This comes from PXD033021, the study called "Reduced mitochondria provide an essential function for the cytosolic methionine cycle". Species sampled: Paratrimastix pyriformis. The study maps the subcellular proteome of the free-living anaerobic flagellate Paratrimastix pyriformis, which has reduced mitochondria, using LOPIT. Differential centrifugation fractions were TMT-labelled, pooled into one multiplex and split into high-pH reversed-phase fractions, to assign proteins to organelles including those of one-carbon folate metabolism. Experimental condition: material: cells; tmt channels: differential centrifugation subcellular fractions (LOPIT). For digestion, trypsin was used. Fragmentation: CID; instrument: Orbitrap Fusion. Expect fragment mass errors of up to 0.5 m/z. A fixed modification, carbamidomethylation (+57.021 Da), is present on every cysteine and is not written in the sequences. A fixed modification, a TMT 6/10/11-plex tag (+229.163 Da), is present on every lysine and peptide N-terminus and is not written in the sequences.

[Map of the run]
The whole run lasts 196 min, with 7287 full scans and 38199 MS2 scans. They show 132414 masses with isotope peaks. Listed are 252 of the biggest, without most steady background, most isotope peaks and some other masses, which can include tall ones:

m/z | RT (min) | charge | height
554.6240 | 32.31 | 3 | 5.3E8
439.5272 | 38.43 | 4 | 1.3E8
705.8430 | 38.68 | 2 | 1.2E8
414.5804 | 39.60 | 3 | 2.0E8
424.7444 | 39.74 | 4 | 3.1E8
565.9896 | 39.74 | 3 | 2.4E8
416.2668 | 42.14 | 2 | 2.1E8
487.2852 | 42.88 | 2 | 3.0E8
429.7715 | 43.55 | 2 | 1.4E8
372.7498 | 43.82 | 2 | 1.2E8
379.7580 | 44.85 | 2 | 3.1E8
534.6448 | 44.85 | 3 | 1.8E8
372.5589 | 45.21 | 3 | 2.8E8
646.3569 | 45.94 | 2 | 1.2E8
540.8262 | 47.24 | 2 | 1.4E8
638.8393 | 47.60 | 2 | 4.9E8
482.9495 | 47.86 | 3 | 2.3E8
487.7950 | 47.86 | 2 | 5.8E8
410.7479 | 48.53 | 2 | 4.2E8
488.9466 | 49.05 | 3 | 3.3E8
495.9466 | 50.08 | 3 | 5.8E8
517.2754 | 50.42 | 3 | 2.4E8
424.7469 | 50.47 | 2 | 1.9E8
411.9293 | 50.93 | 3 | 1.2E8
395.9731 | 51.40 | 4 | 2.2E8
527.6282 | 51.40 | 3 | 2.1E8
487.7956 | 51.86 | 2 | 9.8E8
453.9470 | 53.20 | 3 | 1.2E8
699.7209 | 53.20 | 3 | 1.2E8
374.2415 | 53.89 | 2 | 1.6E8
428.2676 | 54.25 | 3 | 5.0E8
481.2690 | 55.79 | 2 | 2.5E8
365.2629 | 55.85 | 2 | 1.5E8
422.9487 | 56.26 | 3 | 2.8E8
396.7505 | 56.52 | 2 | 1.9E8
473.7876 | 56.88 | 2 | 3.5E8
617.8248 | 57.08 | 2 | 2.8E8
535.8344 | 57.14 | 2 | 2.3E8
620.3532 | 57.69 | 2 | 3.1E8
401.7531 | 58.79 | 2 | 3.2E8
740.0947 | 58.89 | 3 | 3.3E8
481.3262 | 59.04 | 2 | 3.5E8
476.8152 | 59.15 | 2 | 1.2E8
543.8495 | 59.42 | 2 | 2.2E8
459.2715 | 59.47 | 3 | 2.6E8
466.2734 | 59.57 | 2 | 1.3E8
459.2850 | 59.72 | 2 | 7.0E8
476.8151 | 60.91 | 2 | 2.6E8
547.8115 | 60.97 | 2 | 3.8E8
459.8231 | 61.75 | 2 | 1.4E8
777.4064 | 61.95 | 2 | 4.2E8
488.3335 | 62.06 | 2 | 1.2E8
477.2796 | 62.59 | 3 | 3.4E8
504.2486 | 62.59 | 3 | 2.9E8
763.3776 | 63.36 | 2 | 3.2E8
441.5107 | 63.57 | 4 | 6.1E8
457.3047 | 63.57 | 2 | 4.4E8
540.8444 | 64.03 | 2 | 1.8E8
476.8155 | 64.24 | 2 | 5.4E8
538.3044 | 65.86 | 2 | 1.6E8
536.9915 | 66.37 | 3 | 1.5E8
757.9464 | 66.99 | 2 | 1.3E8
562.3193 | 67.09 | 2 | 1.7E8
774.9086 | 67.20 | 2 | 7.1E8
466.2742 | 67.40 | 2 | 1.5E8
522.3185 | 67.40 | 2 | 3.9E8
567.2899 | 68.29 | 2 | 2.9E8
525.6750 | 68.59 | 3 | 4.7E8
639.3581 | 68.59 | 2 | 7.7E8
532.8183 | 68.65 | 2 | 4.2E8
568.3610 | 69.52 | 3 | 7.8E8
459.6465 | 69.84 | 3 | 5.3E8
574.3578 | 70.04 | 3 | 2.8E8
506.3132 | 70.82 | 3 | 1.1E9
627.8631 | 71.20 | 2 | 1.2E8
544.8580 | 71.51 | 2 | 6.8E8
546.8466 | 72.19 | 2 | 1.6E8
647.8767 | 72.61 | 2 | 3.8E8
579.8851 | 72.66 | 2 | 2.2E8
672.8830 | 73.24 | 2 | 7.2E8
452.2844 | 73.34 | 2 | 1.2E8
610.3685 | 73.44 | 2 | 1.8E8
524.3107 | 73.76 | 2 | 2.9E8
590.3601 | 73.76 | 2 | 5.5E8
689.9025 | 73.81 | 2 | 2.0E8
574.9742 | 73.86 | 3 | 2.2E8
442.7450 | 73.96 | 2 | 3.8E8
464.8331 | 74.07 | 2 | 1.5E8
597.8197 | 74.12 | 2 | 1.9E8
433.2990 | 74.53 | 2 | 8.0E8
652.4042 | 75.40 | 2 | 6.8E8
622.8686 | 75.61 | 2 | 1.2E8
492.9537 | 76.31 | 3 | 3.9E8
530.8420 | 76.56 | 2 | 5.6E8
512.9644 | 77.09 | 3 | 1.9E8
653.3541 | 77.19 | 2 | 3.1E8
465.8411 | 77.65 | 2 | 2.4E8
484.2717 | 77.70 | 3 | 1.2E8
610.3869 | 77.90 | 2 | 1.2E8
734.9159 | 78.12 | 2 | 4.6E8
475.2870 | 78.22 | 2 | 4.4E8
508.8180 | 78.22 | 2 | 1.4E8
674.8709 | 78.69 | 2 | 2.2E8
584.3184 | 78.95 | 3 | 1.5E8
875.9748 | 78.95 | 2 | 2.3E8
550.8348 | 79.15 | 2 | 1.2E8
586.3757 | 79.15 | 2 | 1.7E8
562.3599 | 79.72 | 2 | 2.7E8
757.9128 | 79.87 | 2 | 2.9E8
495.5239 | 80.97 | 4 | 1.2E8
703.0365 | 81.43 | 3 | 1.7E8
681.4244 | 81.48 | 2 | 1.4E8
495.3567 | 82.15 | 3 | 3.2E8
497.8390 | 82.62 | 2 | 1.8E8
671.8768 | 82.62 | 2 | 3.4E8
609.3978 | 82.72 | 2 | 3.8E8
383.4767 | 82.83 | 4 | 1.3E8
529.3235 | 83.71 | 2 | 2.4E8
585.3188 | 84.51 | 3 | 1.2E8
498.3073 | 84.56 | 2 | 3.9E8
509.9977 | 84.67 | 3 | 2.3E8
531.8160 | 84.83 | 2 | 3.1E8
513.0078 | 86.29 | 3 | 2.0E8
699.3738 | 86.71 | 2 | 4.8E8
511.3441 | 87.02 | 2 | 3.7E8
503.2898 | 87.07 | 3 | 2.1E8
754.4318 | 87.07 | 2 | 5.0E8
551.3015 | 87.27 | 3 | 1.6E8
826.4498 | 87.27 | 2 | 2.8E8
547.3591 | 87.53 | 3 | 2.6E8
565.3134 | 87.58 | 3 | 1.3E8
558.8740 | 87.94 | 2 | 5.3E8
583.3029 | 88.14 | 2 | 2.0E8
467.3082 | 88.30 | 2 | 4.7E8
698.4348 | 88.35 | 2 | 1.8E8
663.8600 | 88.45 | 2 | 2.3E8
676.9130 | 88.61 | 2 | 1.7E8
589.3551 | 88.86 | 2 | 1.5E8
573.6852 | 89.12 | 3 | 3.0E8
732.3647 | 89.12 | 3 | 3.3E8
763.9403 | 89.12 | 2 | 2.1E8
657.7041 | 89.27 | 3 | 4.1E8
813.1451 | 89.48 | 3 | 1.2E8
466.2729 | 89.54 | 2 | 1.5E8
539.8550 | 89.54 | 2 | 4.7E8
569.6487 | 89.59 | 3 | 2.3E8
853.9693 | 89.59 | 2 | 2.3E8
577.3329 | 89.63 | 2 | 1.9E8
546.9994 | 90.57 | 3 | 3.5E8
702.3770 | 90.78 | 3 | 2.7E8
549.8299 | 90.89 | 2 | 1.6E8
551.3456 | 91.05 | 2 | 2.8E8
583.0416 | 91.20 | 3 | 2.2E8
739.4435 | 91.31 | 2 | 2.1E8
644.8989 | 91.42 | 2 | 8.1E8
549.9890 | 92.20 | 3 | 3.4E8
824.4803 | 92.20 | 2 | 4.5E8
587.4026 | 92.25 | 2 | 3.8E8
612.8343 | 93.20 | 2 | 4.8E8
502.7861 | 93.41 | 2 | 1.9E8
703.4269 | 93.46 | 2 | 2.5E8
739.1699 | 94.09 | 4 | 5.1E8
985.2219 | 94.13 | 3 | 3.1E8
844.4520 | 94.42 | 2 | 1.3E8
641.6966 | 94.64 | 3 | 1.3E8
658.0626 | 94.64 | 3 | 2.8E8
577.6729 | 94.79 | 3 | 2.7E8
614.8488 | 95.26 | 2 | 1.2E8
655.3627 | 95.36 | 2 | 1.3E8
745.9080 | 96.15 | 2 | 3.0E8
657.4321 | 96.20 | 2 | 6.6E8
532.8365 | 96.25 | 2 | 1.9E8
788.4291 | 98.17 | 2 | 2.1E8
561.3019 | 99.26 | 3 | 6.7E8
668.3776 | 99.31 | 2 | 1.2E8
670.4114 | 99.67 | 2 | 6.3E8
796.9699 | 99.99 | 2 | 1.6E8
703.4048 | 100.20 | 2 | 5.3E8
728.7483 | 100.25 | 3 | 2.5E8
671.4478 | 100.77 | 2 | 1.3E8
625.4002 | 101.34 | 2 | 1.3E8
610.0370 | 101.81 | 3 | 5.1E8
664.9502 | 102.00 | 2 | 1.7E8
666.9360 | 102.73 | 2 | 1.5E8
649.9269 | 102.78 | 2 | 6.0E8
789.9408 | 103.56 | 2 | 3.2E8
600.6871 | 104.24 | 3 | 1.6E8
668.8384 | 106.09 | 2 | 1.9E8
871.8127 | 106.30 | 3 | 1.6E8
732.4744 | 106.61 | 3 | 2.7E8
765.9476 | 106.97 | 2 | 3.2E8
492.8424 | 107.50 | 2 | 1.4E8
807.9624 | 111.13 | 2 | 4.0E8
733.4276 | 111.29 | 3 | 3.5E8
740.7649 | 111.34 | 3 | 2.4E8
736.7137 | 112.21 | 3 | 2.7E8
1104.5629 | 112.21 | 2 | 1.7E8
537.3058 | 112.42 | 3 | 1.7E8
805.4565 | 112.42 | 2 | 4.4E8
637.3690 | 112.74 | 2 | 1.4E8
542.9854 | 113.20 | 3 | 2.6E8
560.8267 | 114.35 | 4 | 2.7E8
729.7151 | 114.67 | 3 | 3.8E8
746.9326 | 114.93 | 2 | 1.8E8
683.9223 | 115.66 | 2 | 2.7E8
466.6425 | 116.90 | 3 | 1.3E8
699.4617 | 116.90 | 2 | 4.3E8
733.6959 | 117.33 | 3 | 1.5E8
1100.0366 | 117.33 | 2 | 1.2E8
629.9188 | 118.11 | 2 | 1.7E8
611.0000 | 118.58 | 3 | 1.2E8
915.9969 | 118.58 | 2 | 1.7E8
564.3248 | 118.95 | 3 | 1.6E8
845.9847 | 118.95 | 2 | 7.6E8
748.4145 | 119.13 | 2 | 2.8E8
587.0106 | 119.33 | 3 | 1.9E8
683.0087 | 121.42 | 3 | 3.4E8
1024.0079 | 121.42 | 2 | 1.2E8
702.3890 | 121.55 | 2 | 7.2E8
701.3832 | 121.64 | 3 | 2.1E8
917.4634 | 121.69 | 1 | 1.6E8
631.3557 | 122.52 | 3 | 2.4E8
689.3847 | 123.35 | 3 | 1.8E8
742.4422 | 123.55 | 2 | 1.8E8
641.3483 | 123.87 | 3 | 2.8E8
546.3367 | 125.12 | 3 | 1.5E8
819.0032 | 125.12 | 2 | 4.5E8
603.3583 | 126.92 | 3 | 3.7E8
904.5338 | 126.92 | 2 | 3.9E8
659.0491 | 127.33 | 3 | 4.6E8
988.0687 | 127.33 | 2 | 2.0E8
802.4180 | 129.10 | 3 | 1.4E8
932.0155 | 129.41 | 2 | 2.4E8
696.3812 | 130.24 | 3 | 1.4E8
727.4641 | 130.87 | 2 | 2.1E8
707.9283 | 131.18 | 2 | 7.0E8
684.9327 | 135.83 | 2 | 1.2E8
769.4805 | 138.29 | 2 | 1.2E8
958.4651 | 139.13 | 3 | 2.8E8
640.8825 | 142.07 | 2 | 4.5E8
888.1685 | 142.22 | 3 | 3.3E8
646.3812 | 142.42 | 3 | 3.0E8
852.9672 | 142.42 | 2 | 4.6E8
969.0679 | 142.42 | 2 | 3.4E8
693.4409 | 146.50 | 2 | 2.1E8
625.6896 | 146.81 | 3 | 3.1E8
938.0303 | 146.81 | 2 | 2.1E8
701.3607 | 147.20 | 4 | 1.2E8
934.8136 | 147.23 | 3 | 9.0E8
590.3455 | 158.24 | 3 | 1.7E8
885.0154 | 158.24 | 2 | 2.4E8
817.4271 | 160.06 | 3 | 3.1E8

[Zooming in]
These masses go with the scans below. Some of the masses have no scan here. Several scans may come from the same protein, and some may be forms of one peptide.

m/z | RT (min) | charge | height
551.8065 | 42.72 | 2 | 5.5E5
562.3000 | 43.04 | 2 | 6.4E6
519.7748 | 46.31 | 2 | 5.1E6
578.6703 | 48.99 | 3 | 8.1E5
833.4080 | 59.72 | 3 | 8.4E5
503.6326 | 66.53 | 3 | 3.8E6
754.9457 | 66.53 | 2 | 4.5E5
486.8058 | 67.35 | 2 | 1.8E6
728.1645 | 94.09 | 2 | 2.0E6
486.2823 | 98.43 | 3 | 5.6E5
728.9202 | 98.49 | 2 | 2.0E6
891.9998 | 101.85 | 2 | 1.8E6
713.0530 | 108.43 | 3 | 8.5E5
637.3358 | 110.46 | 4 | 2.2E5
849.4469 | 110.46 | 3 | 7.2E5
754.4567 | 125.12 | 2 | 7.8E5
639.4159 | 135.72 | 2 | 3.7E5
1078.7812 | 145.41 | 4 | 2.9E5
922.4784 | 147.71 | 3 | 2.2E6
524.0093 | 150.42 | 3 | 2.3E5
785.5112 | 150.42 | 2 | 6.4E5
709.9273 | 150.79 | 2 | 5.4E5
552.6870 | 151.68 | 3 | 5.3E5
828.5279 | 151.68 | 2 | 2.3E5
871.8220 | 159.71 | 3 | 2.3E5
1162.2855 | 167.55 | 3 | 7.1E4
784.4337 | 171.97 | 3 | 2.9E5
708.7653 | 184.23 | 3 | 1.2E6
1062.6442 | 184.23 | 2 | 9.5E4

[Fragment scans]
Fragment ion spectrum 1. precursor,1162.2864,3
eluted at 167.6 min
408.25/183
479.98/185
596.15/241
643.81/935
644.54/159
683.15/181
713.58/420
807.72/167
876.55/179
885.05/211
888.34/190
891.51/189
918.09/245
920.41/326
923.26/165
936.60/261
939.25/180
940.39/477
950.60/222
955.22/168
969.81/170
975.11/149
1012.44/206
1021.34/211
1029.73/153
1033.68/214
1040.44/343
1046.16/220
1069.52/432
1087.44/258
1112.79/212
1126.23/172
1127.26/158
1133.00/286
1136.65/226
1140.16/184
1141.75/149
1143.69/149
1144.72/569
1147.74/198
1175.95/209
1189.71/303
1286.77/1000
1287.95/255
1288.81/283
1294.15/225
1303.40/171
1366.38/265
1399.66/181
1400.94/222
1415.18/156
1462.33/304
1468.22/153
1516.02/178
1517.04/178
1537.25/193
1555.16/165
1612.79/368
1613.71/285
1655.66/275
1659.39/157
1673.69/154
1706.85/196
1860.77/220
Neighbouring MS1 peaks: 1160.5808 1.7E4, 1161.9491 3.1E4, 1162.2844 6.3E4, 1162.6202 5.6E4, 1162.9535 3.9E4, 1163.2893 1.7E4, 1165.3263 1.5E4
Interpreted peaks: y10 (1189.71); y11 (1286.77); y11^2 (643.81); y15^2 (888.34); y16^2 (936.60); b5 (713.58); b8 (1040.44); b14 (1612.79); b29^2 (1655.66); y11 M+1 (1287.95); b14 M+1 (1613.71)
Peptide candidates:
  DAPAEPETPSGPSFPLFDLPPELLNHVLVR via the M+1 peak (confidence 90%)

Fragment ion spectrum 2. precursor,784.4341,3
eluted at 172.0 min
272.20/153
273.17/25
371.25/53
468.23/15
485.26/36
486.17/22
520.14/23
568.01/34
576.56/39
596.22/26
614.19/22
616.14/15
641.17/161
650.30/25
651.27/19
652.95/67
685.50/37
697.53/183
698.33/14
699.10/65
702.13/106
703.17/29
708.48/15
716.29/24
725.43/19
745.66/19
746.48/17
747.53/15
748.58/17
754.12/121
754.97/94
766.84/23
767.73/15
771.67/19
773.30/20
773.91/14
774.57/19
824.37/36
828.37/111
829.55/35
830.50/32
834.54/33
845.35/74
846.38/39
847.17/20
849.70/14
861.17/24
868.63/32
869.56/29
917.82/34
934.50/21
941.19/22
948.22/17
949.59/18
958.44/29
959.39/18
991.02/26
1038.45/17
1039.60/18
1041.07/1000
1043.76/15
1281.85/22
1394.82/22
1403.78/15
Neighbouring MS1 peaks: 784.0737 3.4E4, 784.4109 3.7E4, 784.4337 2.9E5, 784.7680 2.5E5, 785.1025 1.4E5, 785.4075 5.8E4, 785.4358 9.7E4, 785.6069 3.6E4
Interpreted peaks: y2 (272.20); y3 (371.25); y4 (485.26); y5 (614.19); y7 (845.35); y8 (958.44); b9^2 (576.56); b10^2 (641.17); b11^2 (697.53); b12^2 (754.12); b16^2 (991.02); y5-18 (596.22); b6 or y7-17 (828.37); y7 M+1 (846.38); y8 M+1 (959.39)
Peptide candidates:
  ELGGIEPILEILCAENVPR (confidence 99%)

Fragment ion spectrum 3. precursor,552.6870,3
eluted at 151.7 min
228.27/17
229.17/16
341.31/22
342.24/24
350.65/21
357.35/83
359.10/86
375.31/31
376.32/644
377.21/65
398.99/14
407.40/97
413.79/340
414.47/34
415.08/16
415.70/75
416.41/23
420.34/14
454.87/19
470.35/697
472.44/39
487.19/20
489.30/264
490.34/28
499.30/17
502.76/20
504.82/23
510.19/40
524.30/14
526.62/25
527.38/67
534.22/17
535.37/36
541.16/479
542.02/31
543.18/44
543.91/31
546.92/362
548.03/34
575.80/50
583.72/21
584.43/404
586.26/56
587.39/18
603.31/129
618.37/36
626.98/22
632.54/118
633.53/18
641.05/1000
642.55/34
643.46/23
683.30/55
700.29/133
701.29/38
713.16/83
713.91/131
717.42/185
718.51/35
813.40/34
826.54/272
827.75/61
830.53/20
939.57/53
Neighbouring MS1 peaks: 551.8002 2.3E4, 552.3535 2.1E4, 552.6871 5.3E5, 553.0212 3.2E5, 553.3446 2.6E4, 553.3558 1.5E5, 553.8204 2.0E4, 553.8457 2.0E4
Interpreted peaks: y1 (376.32); y2 (489.30); y3 (603.31); y4 (717.42); y5 (830.53); y5^2 (415.70); b1 (359.10); b4 (642.55); b5^2 (357.35); b6 (826.54); b6^2 (413.79); b7 (939.57); b7^2 (470.35); b8^2 (527.38); b9^2 (584.43); b10^2 (641.05); y4-17 (700.29); y5-17^2 (407.40); precursor-18^3 (546.92); y1 M+1 (377.21); y2 M+1 (490.34); y4-17 M+1 (701.29); y4 M+1 (718.51)
Peptide candidates:
  EVLAALLNNLK (confidence 99%)

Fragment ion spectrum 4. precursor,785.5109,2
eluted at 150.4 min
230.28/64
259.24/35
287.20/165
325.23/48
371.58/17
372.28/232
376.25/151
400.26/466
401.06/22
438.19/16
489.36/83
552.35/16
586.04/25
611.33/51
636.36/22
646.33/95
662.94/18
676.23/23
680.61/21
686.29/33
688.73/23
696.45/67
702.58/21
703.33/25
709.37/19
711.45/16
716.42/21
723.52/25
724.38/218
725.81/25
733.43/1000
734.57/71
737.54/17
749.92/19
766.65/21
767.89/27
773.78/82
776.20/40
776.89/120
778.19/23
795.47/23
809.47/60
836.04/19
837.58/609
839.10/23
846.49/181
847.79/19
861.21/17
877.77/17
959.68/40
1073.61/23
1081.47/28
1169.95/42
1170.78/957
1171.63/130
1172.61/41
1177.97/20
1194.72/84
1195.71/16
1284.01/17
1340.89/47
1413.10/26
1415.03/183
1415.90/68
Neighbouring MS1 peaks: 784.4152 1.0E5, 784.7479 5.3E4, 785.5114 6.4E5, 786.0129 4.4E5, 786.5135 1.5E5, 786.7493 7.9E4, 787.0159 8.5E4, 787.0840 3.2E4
Interpreted peaks: y1 (376.25); y2 (489.36); y3 (636.36); y4 (733.43); y5 (846.49); y6 (959.68); y7 (1073.61); y8 (1170.78); y8^2 (586.04); b1 (287.20); b2 (400.26); b4 (611.33); b5 (724.38); b6 (837.58); b9 (1194.72); y4-17 (716.42); a1 (259.24); a2 (372.28); a5 (696.45); a6 (809.47); b2 M+1 (401.06); y4 M+1 (734.57); y8 M+1 (1171.63); b9 M+1 (1195.71)
Peptide candidates:
  GIPNLLPFLK (confidence 99%)

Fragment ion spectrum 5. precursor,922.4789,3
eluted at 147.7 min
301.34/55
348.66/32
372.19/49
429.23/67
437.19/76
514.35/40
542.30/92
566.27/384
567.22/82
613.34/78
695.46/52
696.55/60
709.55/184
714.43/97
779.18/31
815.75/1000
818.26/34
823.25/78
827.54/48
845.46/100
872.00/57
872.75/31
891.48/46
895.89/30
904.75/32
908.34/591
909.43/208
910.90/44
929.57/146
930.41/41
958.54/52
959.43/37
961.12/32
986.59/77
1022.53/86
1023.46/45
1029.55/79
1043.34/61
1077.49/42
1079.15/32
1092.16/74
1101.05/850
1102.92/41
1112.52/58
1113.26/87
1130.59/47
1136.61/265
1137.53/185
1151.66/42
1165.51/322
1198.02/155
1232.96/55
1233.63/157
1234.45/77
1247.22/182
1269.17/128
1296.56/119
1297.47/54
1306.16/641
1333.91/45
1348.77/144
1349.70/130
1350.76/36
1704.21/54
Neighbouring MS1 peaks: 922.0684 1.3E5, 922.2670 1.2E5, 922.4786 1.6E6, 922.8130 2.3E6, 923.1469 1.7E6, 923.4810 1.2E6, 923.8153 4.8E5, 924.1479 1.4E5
Interpreted peaks: y3 (437.19); y4 (566.27); y7 (908.34); y9 (1136.61); y11 (1348.77); y13^2 (818.26); y16^2 (961.12); y18^2 (1077.49); y21^2 (1198.02); y22^2 (1232.96); b1 (301.34); b2 (372.19); b3 (429.23); b4 (542.30); b5 (613.34); b6 (714.43); b7 (845.46); b8 (958.54); b9 (1029.55); b10 (1130.59); b12^2 (709.55); b14^2 (815.75); b15^2 (872.00); b16^2 (929.57); b17^2 (986.59); b19^2 (1101.05); b20^2 (1165.51); b22^2 (1296.56); y7-17 (891.48); b7-18 (827.54); a4 (514.35); y4 M+1 (567.22); y7 M+1 (909.43); b8 M+1 (959.43); y9 M+1 (1137.53); y11 M+1 (1349.70)
Peptide candidates:
  AAGLATMIATMRPDIDNLDEYVR (confidence 99%)

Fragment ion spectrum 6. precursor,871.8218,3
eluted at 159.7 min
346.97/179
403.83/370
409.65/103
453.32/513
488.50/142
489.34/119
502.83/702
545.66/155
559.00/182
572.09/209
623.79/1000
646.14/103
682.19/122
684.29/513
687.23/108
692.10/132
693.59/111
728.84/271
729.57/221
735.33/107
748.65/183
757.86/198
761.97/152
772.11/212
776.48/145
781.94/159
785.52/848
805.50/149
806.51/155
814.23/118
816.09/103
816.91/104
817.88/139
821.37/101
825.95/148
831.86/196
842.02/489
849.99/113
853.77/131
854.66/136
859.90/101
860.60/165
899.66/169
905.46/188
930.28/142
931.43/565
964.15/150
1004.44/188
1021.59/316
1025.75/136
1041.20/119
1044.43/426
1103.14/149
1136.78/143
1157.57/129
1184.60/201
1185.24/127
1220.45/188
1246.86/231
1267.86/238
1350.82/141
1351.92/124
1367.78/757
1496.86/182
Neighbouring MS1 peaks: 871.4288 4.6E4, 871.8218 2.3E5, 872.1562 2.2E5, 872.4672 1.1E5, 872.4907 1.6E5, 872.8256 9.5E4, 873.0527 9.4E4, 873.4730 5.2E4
Interpreted peaks: y4 (572.09); y5 (687.23); y7 (931.43); y8 (1044.43); y9 (1157.57); y11 (1367.78); y11^2 (684.29); y12 (1496.86); y13^2 (805.50); b4 (693.59); b5 (806.51); b5^2 (403.83); b6 (905.46); b6^2 (453.32); b7^2 (502.83); b9 (1246.86); b9^2 (623.79); b11^2 (728.84); b12^2 (785.52); b13^2 (842.02); b14^2 (899.66); b15^2 (964.15); b16^2 (1021.59); b17^2 (1103.14); b18^2 (1184.60); b19^2 (1220.45); b12-18^2 (776.48)
Peptide candidates:
  VHNILVVIEPLLIDEDYYAR (confidence 99%)

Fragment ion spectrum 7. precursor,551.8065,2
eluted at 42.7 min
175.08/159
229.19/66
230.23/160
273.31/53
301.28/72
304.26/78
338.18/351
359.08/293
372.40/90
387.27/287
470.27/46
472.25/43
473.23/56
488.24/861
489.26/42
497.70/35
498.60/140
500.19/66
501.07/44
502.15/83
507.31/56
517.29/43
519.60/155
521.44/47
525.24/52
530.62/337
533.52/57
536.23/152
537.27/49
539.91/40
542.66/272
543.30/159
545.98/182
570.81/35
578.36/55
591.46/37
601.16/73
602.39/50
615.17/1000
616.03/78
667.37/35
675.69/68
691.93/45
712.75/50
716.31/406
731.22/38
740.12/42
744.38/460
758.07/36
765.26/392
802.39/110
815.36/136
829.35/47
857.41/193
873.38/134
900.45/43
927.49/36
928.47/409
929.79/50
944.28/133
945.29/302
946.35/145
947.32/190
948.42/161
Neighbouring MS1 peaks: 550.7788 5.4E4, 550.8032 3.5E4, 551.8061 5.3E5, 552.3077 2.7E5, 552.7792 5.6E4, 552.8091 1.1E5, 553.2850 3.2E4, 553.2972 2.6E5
Interpreted peaks: y1 (175.08); y3 (359.08); y4 (488.24); y7 (802.39); b1 (301.28); b2 (372.40); b3 (500.19); b4 (615.17); b5 (744.38); b6 (857.41); b7 (928.47); y2-17 (229.19); y4-18 (470.27); a1 (273.31); a3 (472.25); a7 (900.45); precursor-18^2 (542.66); y4 M+1 (489.26); b4 M+1 (616.03)
Peptide candidates:
  AAQDELAR (confidence 90%)

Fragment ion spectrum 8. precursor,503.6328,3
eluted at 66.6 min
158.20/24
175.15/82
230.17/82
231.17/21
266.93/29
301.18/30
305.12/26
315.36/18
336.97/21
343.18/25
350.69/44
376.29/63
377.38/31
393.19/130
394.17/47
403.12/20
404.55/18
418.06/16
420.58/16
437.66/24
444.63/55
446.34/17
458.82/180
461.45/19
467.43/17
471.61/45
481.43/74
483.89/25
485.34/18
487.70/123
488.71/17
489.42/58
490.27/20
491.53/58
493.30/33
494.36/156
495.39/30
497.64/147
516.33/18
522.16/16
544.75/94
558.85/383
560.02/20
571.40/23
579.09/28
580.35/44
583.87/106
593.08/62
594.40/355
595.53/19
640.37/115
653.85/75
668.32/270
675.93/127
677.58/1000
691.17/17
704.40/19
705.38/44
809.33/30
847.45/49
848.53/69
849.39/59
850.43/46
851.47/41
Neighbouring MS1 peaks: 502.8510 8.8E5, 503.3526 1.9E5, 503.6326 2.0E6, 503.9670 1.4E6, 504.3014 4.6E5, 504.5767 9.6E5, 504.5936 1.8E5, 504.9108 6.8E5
Interpreted peaks: y1 (175.15); y3 (393.19); y7 (809.33); y8^2 (583.87); b1 (343.18); b4^2 (458.82); b5^2 (494.36); b6^2 (558.85); b7^2 (594.40); b8^2 (668.32); y2-17 (305.12); precursor-18^3 (497.64); y3 M+1 (394.17)
Peptide candidates:
  LKSEAEAFR (confidence 99%)

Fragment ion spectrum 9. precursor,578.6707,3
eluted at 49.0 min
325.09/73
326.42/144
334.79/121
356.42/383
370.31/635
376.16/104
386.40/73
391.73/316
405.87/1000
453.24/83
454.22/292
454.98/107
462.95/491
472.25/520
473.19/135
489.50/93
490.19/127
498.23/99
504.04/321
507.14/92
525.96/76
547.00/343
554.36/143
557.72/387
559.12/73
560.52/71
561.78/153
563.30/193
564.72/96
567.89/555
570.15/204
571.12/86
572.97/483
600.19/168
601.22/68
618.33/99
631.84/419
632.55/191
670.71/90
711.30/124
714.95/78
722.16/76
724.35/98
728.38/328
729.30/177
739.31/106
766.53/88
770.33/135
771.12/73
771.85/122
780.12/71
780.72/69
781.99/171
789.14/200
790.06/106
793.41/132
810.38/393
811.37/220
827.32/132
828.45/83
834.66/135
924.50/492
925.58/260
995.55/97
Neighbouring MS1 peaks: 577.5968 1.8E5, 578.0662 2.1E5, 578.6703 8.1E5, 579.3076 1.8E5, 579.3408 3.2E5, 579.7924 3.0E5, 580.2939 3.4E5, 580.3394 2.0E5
Interpreted peaks: y4 (472.25); y5 (600.19); y6 (728.38); y8 (924.50); y8^2 (462.95); y9 (995.55); y9^2 (498.23); b1 (386.40); b4^2 (334.79); b5 (739.31); b5^2 (370.31); b6 (810.38); b6^2 (405.87); b8^2 (504.04); b9^2 (567.89); b10^2 (631.84); b12^2 (724.35); b13^2 (780.72); b6-17 (793.41); b12-18^2 (714.95); precursor-18^3 (572.97); y4 M+1 (473.19); y5 M+1 (601.22); y6 M+1 (729.30); b6 M+1 (811.37); y8 M+1 (925.58)
Peptide candidates:
  RGQPAAPVQQPSLR (confidence 99%)

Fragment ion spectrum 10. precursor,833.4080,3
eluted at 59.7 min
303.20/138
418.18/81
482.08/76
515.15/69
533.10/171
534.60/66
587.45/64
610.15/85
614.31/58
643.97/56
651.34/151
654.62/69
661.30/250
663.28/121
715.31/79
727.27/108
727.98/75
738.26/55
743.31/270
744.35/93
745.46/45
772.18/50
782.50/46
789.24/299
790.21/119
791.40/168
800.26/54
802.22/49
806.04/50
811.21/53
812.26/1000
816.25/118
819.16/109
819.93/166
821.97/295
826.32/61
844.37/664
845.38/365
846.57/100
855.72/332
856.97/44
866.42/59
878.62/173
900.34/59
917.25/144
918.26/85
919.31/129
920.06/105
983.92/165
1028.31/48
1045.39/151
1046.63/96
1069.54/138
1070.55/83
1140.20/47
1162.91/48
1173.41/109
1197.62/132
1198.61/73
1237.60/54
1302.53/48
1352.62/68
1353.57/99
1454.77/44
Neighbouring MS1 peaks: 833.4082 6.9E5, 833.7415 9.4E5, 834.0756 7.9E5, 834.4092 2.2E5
Interpreted peaks: y2 (303.20); y3 (418.18); y4 (533.10); y5 (661.30); y6 (789.24); y7 (917.25); y8 (1045.39); y9 (1173.41); y10^2 (651.34); y15^2 (878.62); b4 (614.31); b5 (743.31); b6 (844.37); b9 (1069.54); b10 (1197.62); b11^2 (663.28); b12^2 (727.27); b13^2 (791.40); b14^2 (855.72); b15^2 (919.31); b16^2 (983.92); y4-18 (515.15); y6-17 (772.18); y7-17 (900.34); y8-17 (1028.31); b6-18 (826.32); b13-18^2 (782.50); b5 M+1 (744.35); y6 M+1 (790.21); b6 M+1 (845.38); y7 M+1 (918.26); b9 M+1 (1070.55); b10 M+1 (1198.61)
Peptide candidates:
  LEAAETPGAQQQQQQQDDQR (confidence 99%)

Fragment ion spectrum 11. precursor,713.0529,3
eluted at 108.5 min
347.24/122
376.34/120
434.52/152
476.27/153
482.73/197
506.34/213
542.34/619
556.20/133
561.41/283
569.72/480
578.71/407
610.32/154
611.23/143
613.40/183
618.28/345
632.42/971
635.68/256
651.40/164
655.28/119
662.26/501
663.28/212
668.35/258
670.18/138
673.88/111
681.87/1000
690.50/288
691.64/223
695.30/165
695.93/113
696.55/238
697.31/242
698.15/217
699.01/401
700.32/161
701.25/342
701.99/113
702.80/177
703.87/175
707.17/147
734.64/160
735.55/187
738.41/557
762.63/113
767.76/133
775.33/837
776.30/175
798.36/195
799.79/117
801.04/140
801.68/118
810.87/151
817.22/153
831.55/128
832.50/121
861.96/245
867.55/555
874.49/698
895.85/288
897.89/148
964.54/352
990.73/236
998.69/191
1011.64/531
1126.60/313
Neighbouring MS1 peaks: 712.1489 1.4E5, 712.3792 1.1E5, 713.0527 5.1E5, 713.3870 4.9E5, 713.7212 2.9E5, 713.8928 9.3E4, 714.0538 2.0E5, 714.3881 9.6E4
Interpreted peaks: y3 (347.24); y4 (476.27); y5 (662.26); y6 (775.33); y7 (874.49); y8 (1011.64); y8^2 (506.34); y11^2 (700.32); y13^2 (798.36); b3 (542.34); b6 (867.55); b8 (1126.60); b9^2 (632.42); b10^2 (681.87); b12^2 (831.55); b5 or b11^2 (738.41); precursor-18^3 (707.17); y5 M+1 (663.28); y6 M+1 (776.30)
Peptide candidates:
  ALQPVEMQHVLWETAR (confidence 99%)

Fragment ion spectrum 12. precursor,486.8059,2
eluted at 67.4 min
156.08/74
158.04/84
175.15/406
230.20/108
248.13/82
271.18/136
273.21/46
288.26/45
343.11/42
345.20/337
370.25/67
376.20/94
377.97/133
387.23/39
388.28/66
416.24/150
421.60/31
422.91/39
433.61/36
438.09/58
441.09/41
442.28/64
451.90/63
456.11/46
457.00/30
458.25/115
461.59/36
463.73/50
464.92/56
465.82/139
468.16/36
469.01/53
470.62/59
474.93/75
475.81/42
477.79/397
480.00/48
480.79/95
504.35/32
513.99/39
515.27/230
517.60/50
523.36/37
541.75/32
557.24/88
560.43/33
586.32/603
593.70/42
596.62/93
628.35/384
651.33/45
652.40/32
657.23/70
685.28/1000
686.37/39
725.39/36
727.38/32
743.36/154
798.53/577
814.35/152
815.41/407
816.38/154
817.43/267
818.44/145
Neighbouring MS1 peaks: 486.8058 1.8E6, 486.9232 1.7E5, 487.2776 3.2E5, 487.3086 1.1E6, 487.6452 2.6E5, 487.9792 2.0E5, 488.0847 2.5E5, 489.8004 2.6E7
Interpreted peaks: y1 (175.15); y2 (288.26); y3 (387.23); y4 (458.25); y5 (557.24); y6 (628.35); b1 (345.20); b2 (416.24); b3 (515.27); b4 (586.32); b5 (685.28); b6 (798.53); y1-17 (158.04); y2-17 (271.18); y3-17 (370.25); a2 (388.28); precursor-18^2 (477.79); b5 M+1 (686.37)
Peptide candidates:
  DAVAVLR (confidence 99%)

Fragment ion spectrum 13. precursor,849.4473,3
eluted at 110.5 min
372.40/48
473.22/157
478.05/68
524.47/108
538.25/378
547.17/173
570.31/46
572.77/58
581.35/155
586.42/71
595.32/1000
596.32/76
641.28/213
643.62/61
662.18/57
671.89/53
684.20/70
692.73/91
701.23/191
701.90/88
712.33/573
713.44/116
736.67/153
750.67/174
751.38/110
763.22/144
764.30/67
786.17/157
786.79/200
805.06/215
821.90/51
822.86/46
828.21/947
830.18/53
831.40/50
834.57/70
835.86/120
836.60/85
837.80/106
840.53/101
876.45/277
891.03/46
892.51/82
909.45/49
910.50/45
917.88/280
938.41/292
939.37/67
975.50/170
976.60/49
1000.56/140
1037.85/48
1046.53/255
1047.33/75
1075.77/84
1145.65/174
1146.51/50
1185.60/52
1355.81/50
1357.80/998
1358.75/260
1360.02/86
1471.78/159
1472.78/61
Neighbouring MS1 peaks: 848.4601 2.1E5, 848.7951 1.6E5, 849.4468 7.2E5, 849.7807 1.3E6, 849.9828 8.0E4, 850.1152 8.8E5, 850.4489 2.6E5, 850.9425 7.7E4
Interpreted peaks: y4 (547.17); y5 (662.18); y6 (763.22); y7 (876.45); y8 (975.50); y9 (1046.53); y10 (1145.65); y12 (1357.80); y13 (1471.78); y13^2 (736.67); y14^2 (805.06); y16^2 (917.88); y19^2 (1037.85); b2 (372.40); b3 (473.22); b4 (570.31); b5 (641.28); b6 (712.33); b8 (938.41); b9 (1075.77); b9^2 (538.25); b10^2 (595.32); b12^2 (701.23); b13^2 (750.67); b14^2 (786.79); b15^2 (835.86); b16^2 (892.51); b18^2 (1000.56); b6 M+1 (713.44); y6 M+1 (764.30); b8 M+1 (939.37); y8 M+1 (976.60); y10 M+1 (1146.51); y12 M+1 (1358.75); y13 M+1 (1472.78)
Peptide candidates:
  AATPAAPEHNPDVAVITDMLQR (confidence 99%)

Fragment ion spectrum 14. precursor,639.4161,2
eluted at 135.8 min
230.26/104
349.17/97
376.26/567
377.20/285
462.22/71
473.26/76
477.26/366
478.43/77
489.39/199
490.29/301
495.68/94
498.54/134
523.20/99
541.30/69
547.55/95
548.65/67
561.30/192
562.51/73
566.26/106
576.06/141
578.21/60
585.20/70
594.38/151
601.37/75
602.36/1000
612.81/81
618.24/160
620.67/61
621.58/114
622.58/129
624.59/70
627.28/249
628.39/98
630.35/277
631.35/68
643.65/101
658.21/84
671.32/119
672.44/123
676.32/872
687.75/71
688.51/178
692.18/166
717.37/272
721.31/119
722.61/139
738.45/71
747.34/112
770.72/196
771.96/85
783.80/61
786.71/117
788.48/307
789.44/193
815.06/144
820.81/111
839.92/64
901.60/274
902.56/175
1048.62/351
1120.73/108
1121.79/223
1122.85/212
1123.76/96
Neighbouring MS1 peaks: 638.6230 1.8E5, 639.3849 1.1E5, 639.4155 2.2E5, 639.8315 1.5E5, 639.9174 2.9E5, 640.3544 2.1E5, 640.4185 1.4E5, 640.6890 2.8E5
Interpreted peaks: y1 (376.26); y2 (489.39); y3 (602.36); y4 (717.37); y5 (788.48); y6 (901.60); b1 (377.20); b2 (490.29); b3 (561.30); b4 (676.32); b2-17 (473.26); a1 (349.17); a2 (462.22); precursor-18^2 (630.35)
Peptide candidates:
  FLADLLK (confidence 99%)

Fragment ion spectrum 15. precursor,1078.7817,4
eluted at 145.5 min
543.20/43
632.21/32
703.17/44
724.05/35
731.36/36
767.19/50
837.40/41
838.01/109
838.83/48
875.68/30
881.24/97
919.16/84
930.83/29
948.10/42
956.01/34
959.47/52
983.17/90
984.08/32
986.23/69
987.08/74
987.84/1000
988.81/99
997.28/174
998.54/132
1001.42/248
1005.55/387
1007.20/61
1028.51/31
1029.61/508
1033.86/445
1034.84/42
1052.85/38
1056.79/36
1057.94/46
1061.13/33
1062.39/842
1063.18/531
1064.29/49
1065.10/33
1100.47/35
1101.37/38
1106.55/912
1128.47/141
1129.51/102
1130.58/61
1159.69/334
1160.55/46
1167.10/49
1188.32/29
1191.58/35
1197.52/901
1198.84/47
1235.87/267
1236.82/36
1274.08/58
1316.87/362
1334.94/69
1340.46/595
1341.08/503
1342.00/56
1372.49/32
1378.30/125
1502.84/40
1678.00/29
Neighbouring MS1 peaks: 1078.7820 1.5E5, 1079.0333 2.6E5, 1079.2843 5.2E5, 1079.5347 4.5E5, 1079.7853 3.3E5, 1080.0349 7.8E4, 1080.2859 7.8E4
Interpreted peaks: -
Peptide candidates: no reliable match

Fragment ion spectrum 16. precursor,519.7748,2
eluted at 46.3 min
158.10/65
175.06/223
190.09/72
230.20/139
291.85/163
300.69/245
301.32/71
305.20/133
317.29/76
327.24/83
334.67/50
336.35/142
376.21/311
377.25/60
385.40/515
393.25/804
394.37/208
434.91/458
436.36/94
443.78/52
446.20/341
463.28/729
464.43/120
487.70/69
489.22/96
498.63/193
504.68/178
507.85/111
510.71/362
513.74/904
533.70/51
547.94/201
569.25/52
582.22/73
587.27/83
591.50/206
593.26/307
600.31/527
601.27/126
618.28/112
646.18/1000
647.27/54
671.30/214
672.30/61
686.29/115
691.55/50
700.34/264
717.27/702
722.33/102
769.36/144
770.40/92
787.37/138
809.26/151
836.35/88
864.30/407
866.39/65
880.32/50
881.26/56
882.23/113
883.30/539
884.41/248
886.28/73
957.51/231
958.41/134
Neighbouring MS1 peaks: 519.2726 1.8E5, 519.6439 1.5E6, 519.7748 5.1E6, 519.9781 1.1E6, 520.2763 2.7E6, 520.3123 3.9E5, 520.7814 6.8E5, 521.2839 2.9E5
Interpreted peaks: y1 (175.06); y3 (393.25); y5 (593.26); y6 (722.33); b1 (317.29); b2 (446.20); b4 (646.18); b5 (717.27); b6 (864.30); y1-17 (158.10); y2-17 (305.20); a3 (489.22); a4 (618.28); a6 (836.35); precursor-18^2 (510.71); y3 M+1 (394.37); b4 M+1 (647.27)
Peptide candidates:
  SEAEAFR (confidence 50%)

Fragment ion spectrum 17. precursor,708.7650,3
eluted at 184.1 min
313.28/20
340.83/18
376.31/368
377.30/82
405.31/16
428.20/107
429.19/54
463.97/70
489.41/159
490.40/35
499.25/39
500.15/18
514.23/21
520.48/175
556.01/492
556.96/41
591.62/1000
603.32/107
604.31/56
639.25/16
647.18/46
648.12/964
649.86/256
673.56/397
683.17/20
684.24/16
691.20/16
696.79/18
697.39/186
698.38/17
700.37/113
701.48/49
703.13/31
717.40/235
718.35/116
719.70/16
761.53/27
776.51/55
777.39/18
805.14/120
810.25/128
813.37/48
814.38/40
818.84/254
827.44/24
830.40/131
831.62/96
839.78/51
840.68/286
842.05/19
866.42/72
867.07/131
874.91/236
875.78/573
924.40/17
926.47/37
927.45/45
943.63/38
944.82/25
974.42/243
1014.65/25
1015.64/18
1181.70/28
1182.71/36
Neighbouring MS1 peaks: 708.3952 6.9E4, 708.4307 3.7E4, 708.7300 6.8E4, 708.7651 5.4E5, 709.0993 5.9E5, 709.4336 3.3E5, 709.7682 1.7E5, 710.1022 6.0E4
Compared with scan 3, the neutral mass is about 468.23 Da heavier. Shared peaks include that scan's y1, y2, y3, y4 and y5. Shifted by that mass, divided by the ion's charge: scan 3's b1 to 827.44 (b6 here), b5^2 to 591.62 (b10^2 here), b6^2 to 648.12 (b11^2 here), b8^2 to 761.53 (b13^2 here), b9^2 to 818.84 (b14^2 here).
Interpreted peaks: y1 (376.31); y2 (489.41); y3 (603.32); y4 (717.40); y5 (830.40); y6 (943.63); y7 (1014.65); y10^2 (649.86); b3 (514.23); b6 (827.44); b7 (926.47); b8^2 (520.48); b9^2 (556.01); b10 (1181.70); b10^2 (591.62); b11^2 (648.12); b13^2 (761.53); b14^2 (818.84); b15^2 (874.91); y4-17 (700.37); y5-17 (813.37); b6-17 or b14-17^2 (810.25); y1 M+1 (377.30); y2 M+1 (490.40); y3 M+1 (604.31); y4-17 M+1 (701.48); y4 M+1 (718.35); y6 M+1 (944.82); y7 M+1 (1015.64)
Peptide candidates:
  AVNPSEVLAALLNNLK (confidence 99%)

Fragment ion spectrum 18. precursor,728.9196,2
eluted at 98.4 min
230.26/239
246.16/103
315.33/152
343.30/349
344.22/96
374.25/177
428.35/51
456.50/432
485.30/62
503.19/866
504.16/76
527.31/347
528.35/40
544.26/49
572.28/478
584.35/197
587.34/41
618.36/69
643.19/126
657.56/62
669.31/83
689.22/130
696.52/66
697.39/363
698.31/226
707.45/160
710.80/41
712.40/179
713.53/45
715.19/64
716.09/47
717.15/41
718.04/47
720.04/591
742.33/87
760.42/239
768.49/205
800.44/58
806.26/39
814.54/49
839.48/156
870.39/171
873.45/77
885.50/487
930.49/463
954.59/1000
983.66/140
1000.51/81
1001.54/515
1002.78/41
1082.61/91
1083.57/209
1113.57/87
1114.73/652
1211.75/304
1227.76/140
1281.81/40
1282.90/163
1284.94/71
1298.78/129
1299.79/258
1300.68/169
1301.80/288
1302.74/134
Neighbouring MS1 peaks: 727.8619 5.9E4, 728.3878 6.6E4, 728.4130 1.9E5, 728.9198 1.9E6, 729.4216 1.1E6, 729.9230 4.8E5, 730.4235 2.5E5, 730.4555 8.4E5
Interpreted peaks: y2 (246.16); y3 (374.25); y4 (503.19); y5 (618.36); y6 (689.22); y7 (760.42); y8 (873.45); y9 (930.49); y10 (1001.54); y11 (1114.73); b1 (343.30); b2 (456.50); b3 (527.31); b4 (584.35); b5 (697.39); b6 (768.49); b7 (839.48); b8 (954.59); b9 (1083.57); b10 (1211.75); b11 (1282.90); y4-18 (485.30); y7-18 (742.33); a1 (315.33); a2 (428.35); precursor-18^2 (720.04); y4 M+1 (504.16); b3 M+1 (528.35)
Peptide candidates:
  LLAGLAADEQAR (confidence 99%)

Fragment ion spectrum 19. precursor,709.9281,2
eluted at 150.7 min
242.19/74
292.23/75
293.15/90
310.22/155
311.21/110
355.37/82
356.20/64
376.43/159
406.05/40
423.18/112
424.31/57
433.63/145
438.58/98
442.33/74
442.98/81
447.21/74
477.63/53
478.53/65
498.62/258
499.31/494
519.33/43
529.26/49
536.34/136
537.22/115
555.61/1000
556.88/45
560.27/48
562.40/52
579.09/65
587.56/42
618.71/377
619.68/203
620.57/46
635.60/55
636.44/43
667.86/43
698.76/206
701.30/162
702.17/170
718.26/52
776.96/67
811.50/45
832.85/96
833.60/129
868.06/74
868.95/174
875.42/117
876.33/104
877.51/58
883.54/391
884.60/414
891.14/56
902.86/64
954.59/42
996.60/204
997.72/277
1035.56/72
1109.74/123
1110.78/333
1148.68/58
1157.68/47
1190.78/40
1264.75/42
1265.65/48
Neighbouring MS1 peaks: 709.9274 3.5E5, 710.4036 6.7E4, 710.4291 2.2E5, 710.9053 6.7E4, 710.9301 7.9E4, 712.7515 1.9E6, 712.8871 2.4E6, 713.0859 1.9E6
Interpreted peaks: y2 (310.22); y3 (423.18); y4 (536.34); y5 (635.60); y7 (833.60); b3 (529.26); b7 (883.54); b8 (996.60); b9 (1109.74); y2-18 (292.23); y2-17 (293.15); y4-17 (519.33)
Peptide candidates:
  VSLGPTVILQY (confidence 99%)

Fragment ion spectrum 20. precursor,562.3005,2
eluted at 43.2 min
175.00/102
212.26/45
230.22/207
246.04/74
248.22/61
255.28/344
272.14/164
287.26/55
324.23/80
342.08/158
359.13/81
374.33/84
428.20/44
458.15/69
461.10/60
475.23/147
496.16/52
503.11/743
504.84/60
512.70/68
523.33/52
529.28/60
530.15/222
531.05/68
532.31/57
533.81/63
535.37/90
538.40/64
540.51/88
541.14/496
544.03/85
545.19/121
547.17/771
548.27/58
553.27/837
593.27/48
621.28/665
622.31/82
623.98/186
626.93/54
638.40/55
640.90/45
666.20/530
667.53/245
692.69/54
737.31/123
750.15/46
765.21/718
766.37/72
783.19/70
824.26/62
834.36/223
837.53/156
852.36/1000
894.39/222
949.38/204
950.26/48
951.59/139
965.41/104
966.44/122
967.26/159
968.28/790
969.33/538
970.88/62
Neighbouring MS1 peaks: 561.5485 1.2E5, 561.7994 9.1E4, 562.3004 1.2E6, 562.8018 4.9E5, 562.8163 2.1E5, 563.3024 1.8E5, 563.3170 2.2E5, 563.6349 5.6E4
Interpreted peaks: y1 (175.00); y2 (272.14); y3 (359.13); y4 (458.15); y5 (621.28); y7 (837.53); b1 (287.26); b2 (374.33); b3 (503.11); b4 (666.20); b5 (765.21); b6 (852.36); b7 (949.38); y3-17 (342.08); b6-18 (834.36); a3 (475.23); a5 (737.31); precursor-18^2 (553.27); y5 M+1 (622.31); b5 M+1 (766.37); b7 M+1 (950.26)
Peptide candidates:
  GSEYVSPR (confidence 99%)

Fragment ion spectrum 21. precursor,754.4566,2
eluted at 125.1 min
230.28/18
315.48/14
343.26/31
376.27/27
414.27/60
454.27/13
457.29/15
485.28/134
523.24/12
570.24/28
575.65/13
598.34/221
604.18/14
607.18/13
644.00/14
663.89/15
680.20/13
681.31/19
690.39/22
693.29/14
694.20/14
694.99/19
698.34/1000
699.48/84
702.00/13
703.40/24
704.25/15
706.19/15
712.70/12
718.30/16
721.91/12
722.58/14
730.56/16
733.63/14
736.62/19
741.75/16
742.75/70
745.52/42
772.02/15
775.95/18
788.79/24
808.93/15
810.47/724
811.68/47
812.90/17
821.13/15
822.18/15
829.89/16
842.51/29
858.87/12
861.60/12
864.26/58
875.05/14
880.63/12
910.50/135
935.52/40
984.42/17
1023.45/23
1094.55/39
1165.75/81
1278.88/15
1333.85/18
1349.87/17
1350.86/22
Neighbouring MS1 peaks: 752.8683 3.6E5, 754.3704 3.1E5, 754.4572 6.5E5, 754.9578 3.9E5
Interpreted peaks: y6 (698.34); y8 (910.50); y9 (1023.45); y10 (1094.55); y11 (1165.75); b1 (343.26); b2 (414.27); b3 (485.28); b4 (598.34); b6 (810.47); a4 (570.24); precursor-18^2 (745.52); y6 M+1 (699.48)
Peptide candidates:
  LAALPDPALLER (confidence 99%)

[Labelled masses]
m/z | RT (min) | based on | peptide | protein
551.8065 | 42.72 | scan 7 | AAQDELAR | Vacuolar protein 8 (A0ABQ8UQA5)
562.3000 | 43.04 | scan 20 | GSEYVSPR | Splicing factor 3B subunit 1 (A0ABQ8UEZ7)
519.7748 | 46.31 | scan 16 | SEAEAFR (uncertain) | Splicing factor 3B subunit 1 (A0ABQ8UEZ7), if the peptide is right
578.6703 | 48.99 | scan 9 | RGQPAAPVQQPSLR | Vacuolar protein 8 (A0ABQ8UQA5)
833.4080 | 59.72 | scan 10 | LEAAETPGAQQQQQQQDDQR | Vacuolar protein 8 (A0ABQ8UQA5)
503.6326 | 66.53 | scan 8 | LKSEAEAFR | Splicing factor 3B subunit 1 (A0ABQ8UEZ7)
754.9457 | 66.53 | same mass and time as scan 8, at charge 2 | LKSEAEAFR | Splicing factor 3B subunit 1 (A0ABQ8UEZ7)
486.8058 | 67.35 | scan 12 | DAVAVLR | Vacuolar protein 8 (A0ABQ8UQA5)
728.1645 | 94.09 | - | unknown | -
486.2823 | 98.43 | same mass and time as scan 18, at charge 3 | LLAGLAADEQAR | Vacuolar protein 8 (A0ABQ8UQA5)
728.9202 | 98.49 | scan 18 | LLAGLAADEQAR | Vacuolar protein 8 (A0ABQ8UQA5)
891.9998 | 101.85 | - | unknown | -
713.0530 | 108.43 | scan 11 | ALQPVEMQHVLWETAR | Vacuolar protein 8 (A0ABQ8UQA5)
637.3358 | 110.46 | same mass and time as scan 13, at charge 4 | AATPAAPEHNPDVAVITDMLQR | Vacuolar protein 8 (A0ABQ8UQA5)
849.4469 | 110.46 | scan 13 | AATPAAPEHNPDVAVITDMLQR | Vacuolar protein 8 (A0ABQ8UQA5)
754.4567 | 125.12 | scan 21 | LAALPDPALLER | Vacuolar protein 8 (A0ABQ8UQA5)
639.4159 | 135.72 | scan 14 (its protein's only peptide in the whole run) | FLADLLK | LUC7 related protein (A0ABQ8UQB8) (rests on one peptide)
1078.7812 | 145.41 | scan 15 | unknown | -
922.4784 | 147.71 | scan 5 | AAGLATMIATMRPDIDNLDEYVR | Splicing factor 3B subunit 1 (A0ABQ8UEZ7)
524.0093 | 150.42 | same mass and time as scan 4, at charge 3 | GIPNLLPFLK | Splicing factor 3B subunit 1 (A0ABQ8UEZ7)
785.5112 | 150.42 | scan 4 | GIPNLLPFLK | Splicing factor 3B subunit 1 (A0ABQ8UEZ7)
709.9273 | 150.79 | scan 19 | VSLGPTVILQY | Splicing factor 3B subunit 1 (A0ABQ8UEZ7)
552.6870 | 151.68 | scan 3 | EVLAALLNNLK | Splicing factor 3B subunit 1 (A0ABQ8UEZ7)
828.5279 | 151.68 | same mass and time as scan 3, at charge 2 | EVLAALLNNLK | Splicing factor 3B subunit 1 (A0ABQ8UEZ7)
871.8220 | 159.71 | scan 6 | VHNILVVIEPLLIDEDYYAR | Splicing factor 3B subunit 1 (A0ABQ8UEZ7)
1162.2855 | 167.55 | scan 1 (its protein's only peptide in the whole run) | DAPAEPETPSGPSFPLFDLPPELLNHVLVR via the M+1 peak | LUC7 related protein (A0ABQ8UQB8) (rests on one peptide)
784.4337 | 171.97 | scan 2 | ELGGIEPILEILCAENVPR | Vacuolar protein 8 (A0ABQ8UQA5)
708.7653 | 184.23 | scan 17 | AVNPSEVLAALLNNLK | Splicing factor 3B subunit 1 (A0ABQ8UEZ7)
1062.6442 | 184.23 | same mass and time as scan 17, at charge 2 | AVNPSEVLAALLNNLK | Splicing factor 3B subunit 1 (A0ABQ8UEZ7)

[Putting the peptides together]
- Scans 1 and 14: 2 peptides of LUC7 related protein (PAPYR_3621, A0ABQ8UQB8). These scans cover residues 502-531 and 546-552 of its 1011 residues.
- Scans 2, 7, 9, 10, 11, 12, 13, 18 and 21: 9 peptides of Vacuolar protein 8 (PAPYR_2405, A0ABQ8UQA5). These scans cover residues 29-47, 578-585, 2737-2748, 3496-3517, 3921-3936, 4106-4125, 4188-4201, 4272-4283 and 4290-4296 of its 4394 residues.
- Scans 3, 4, 5, 6, 8, 17, 19 and 20: 8 peptides of Splicing factor 3B subunit 1 (PAPYR_8984, A0ABQ8UEZ7). These scans cover residues 111-130, 143-165, 180-189, 409-417, 600-607, 641-656 and 793-803 of its 858 residues. Scan 16 may belong here too.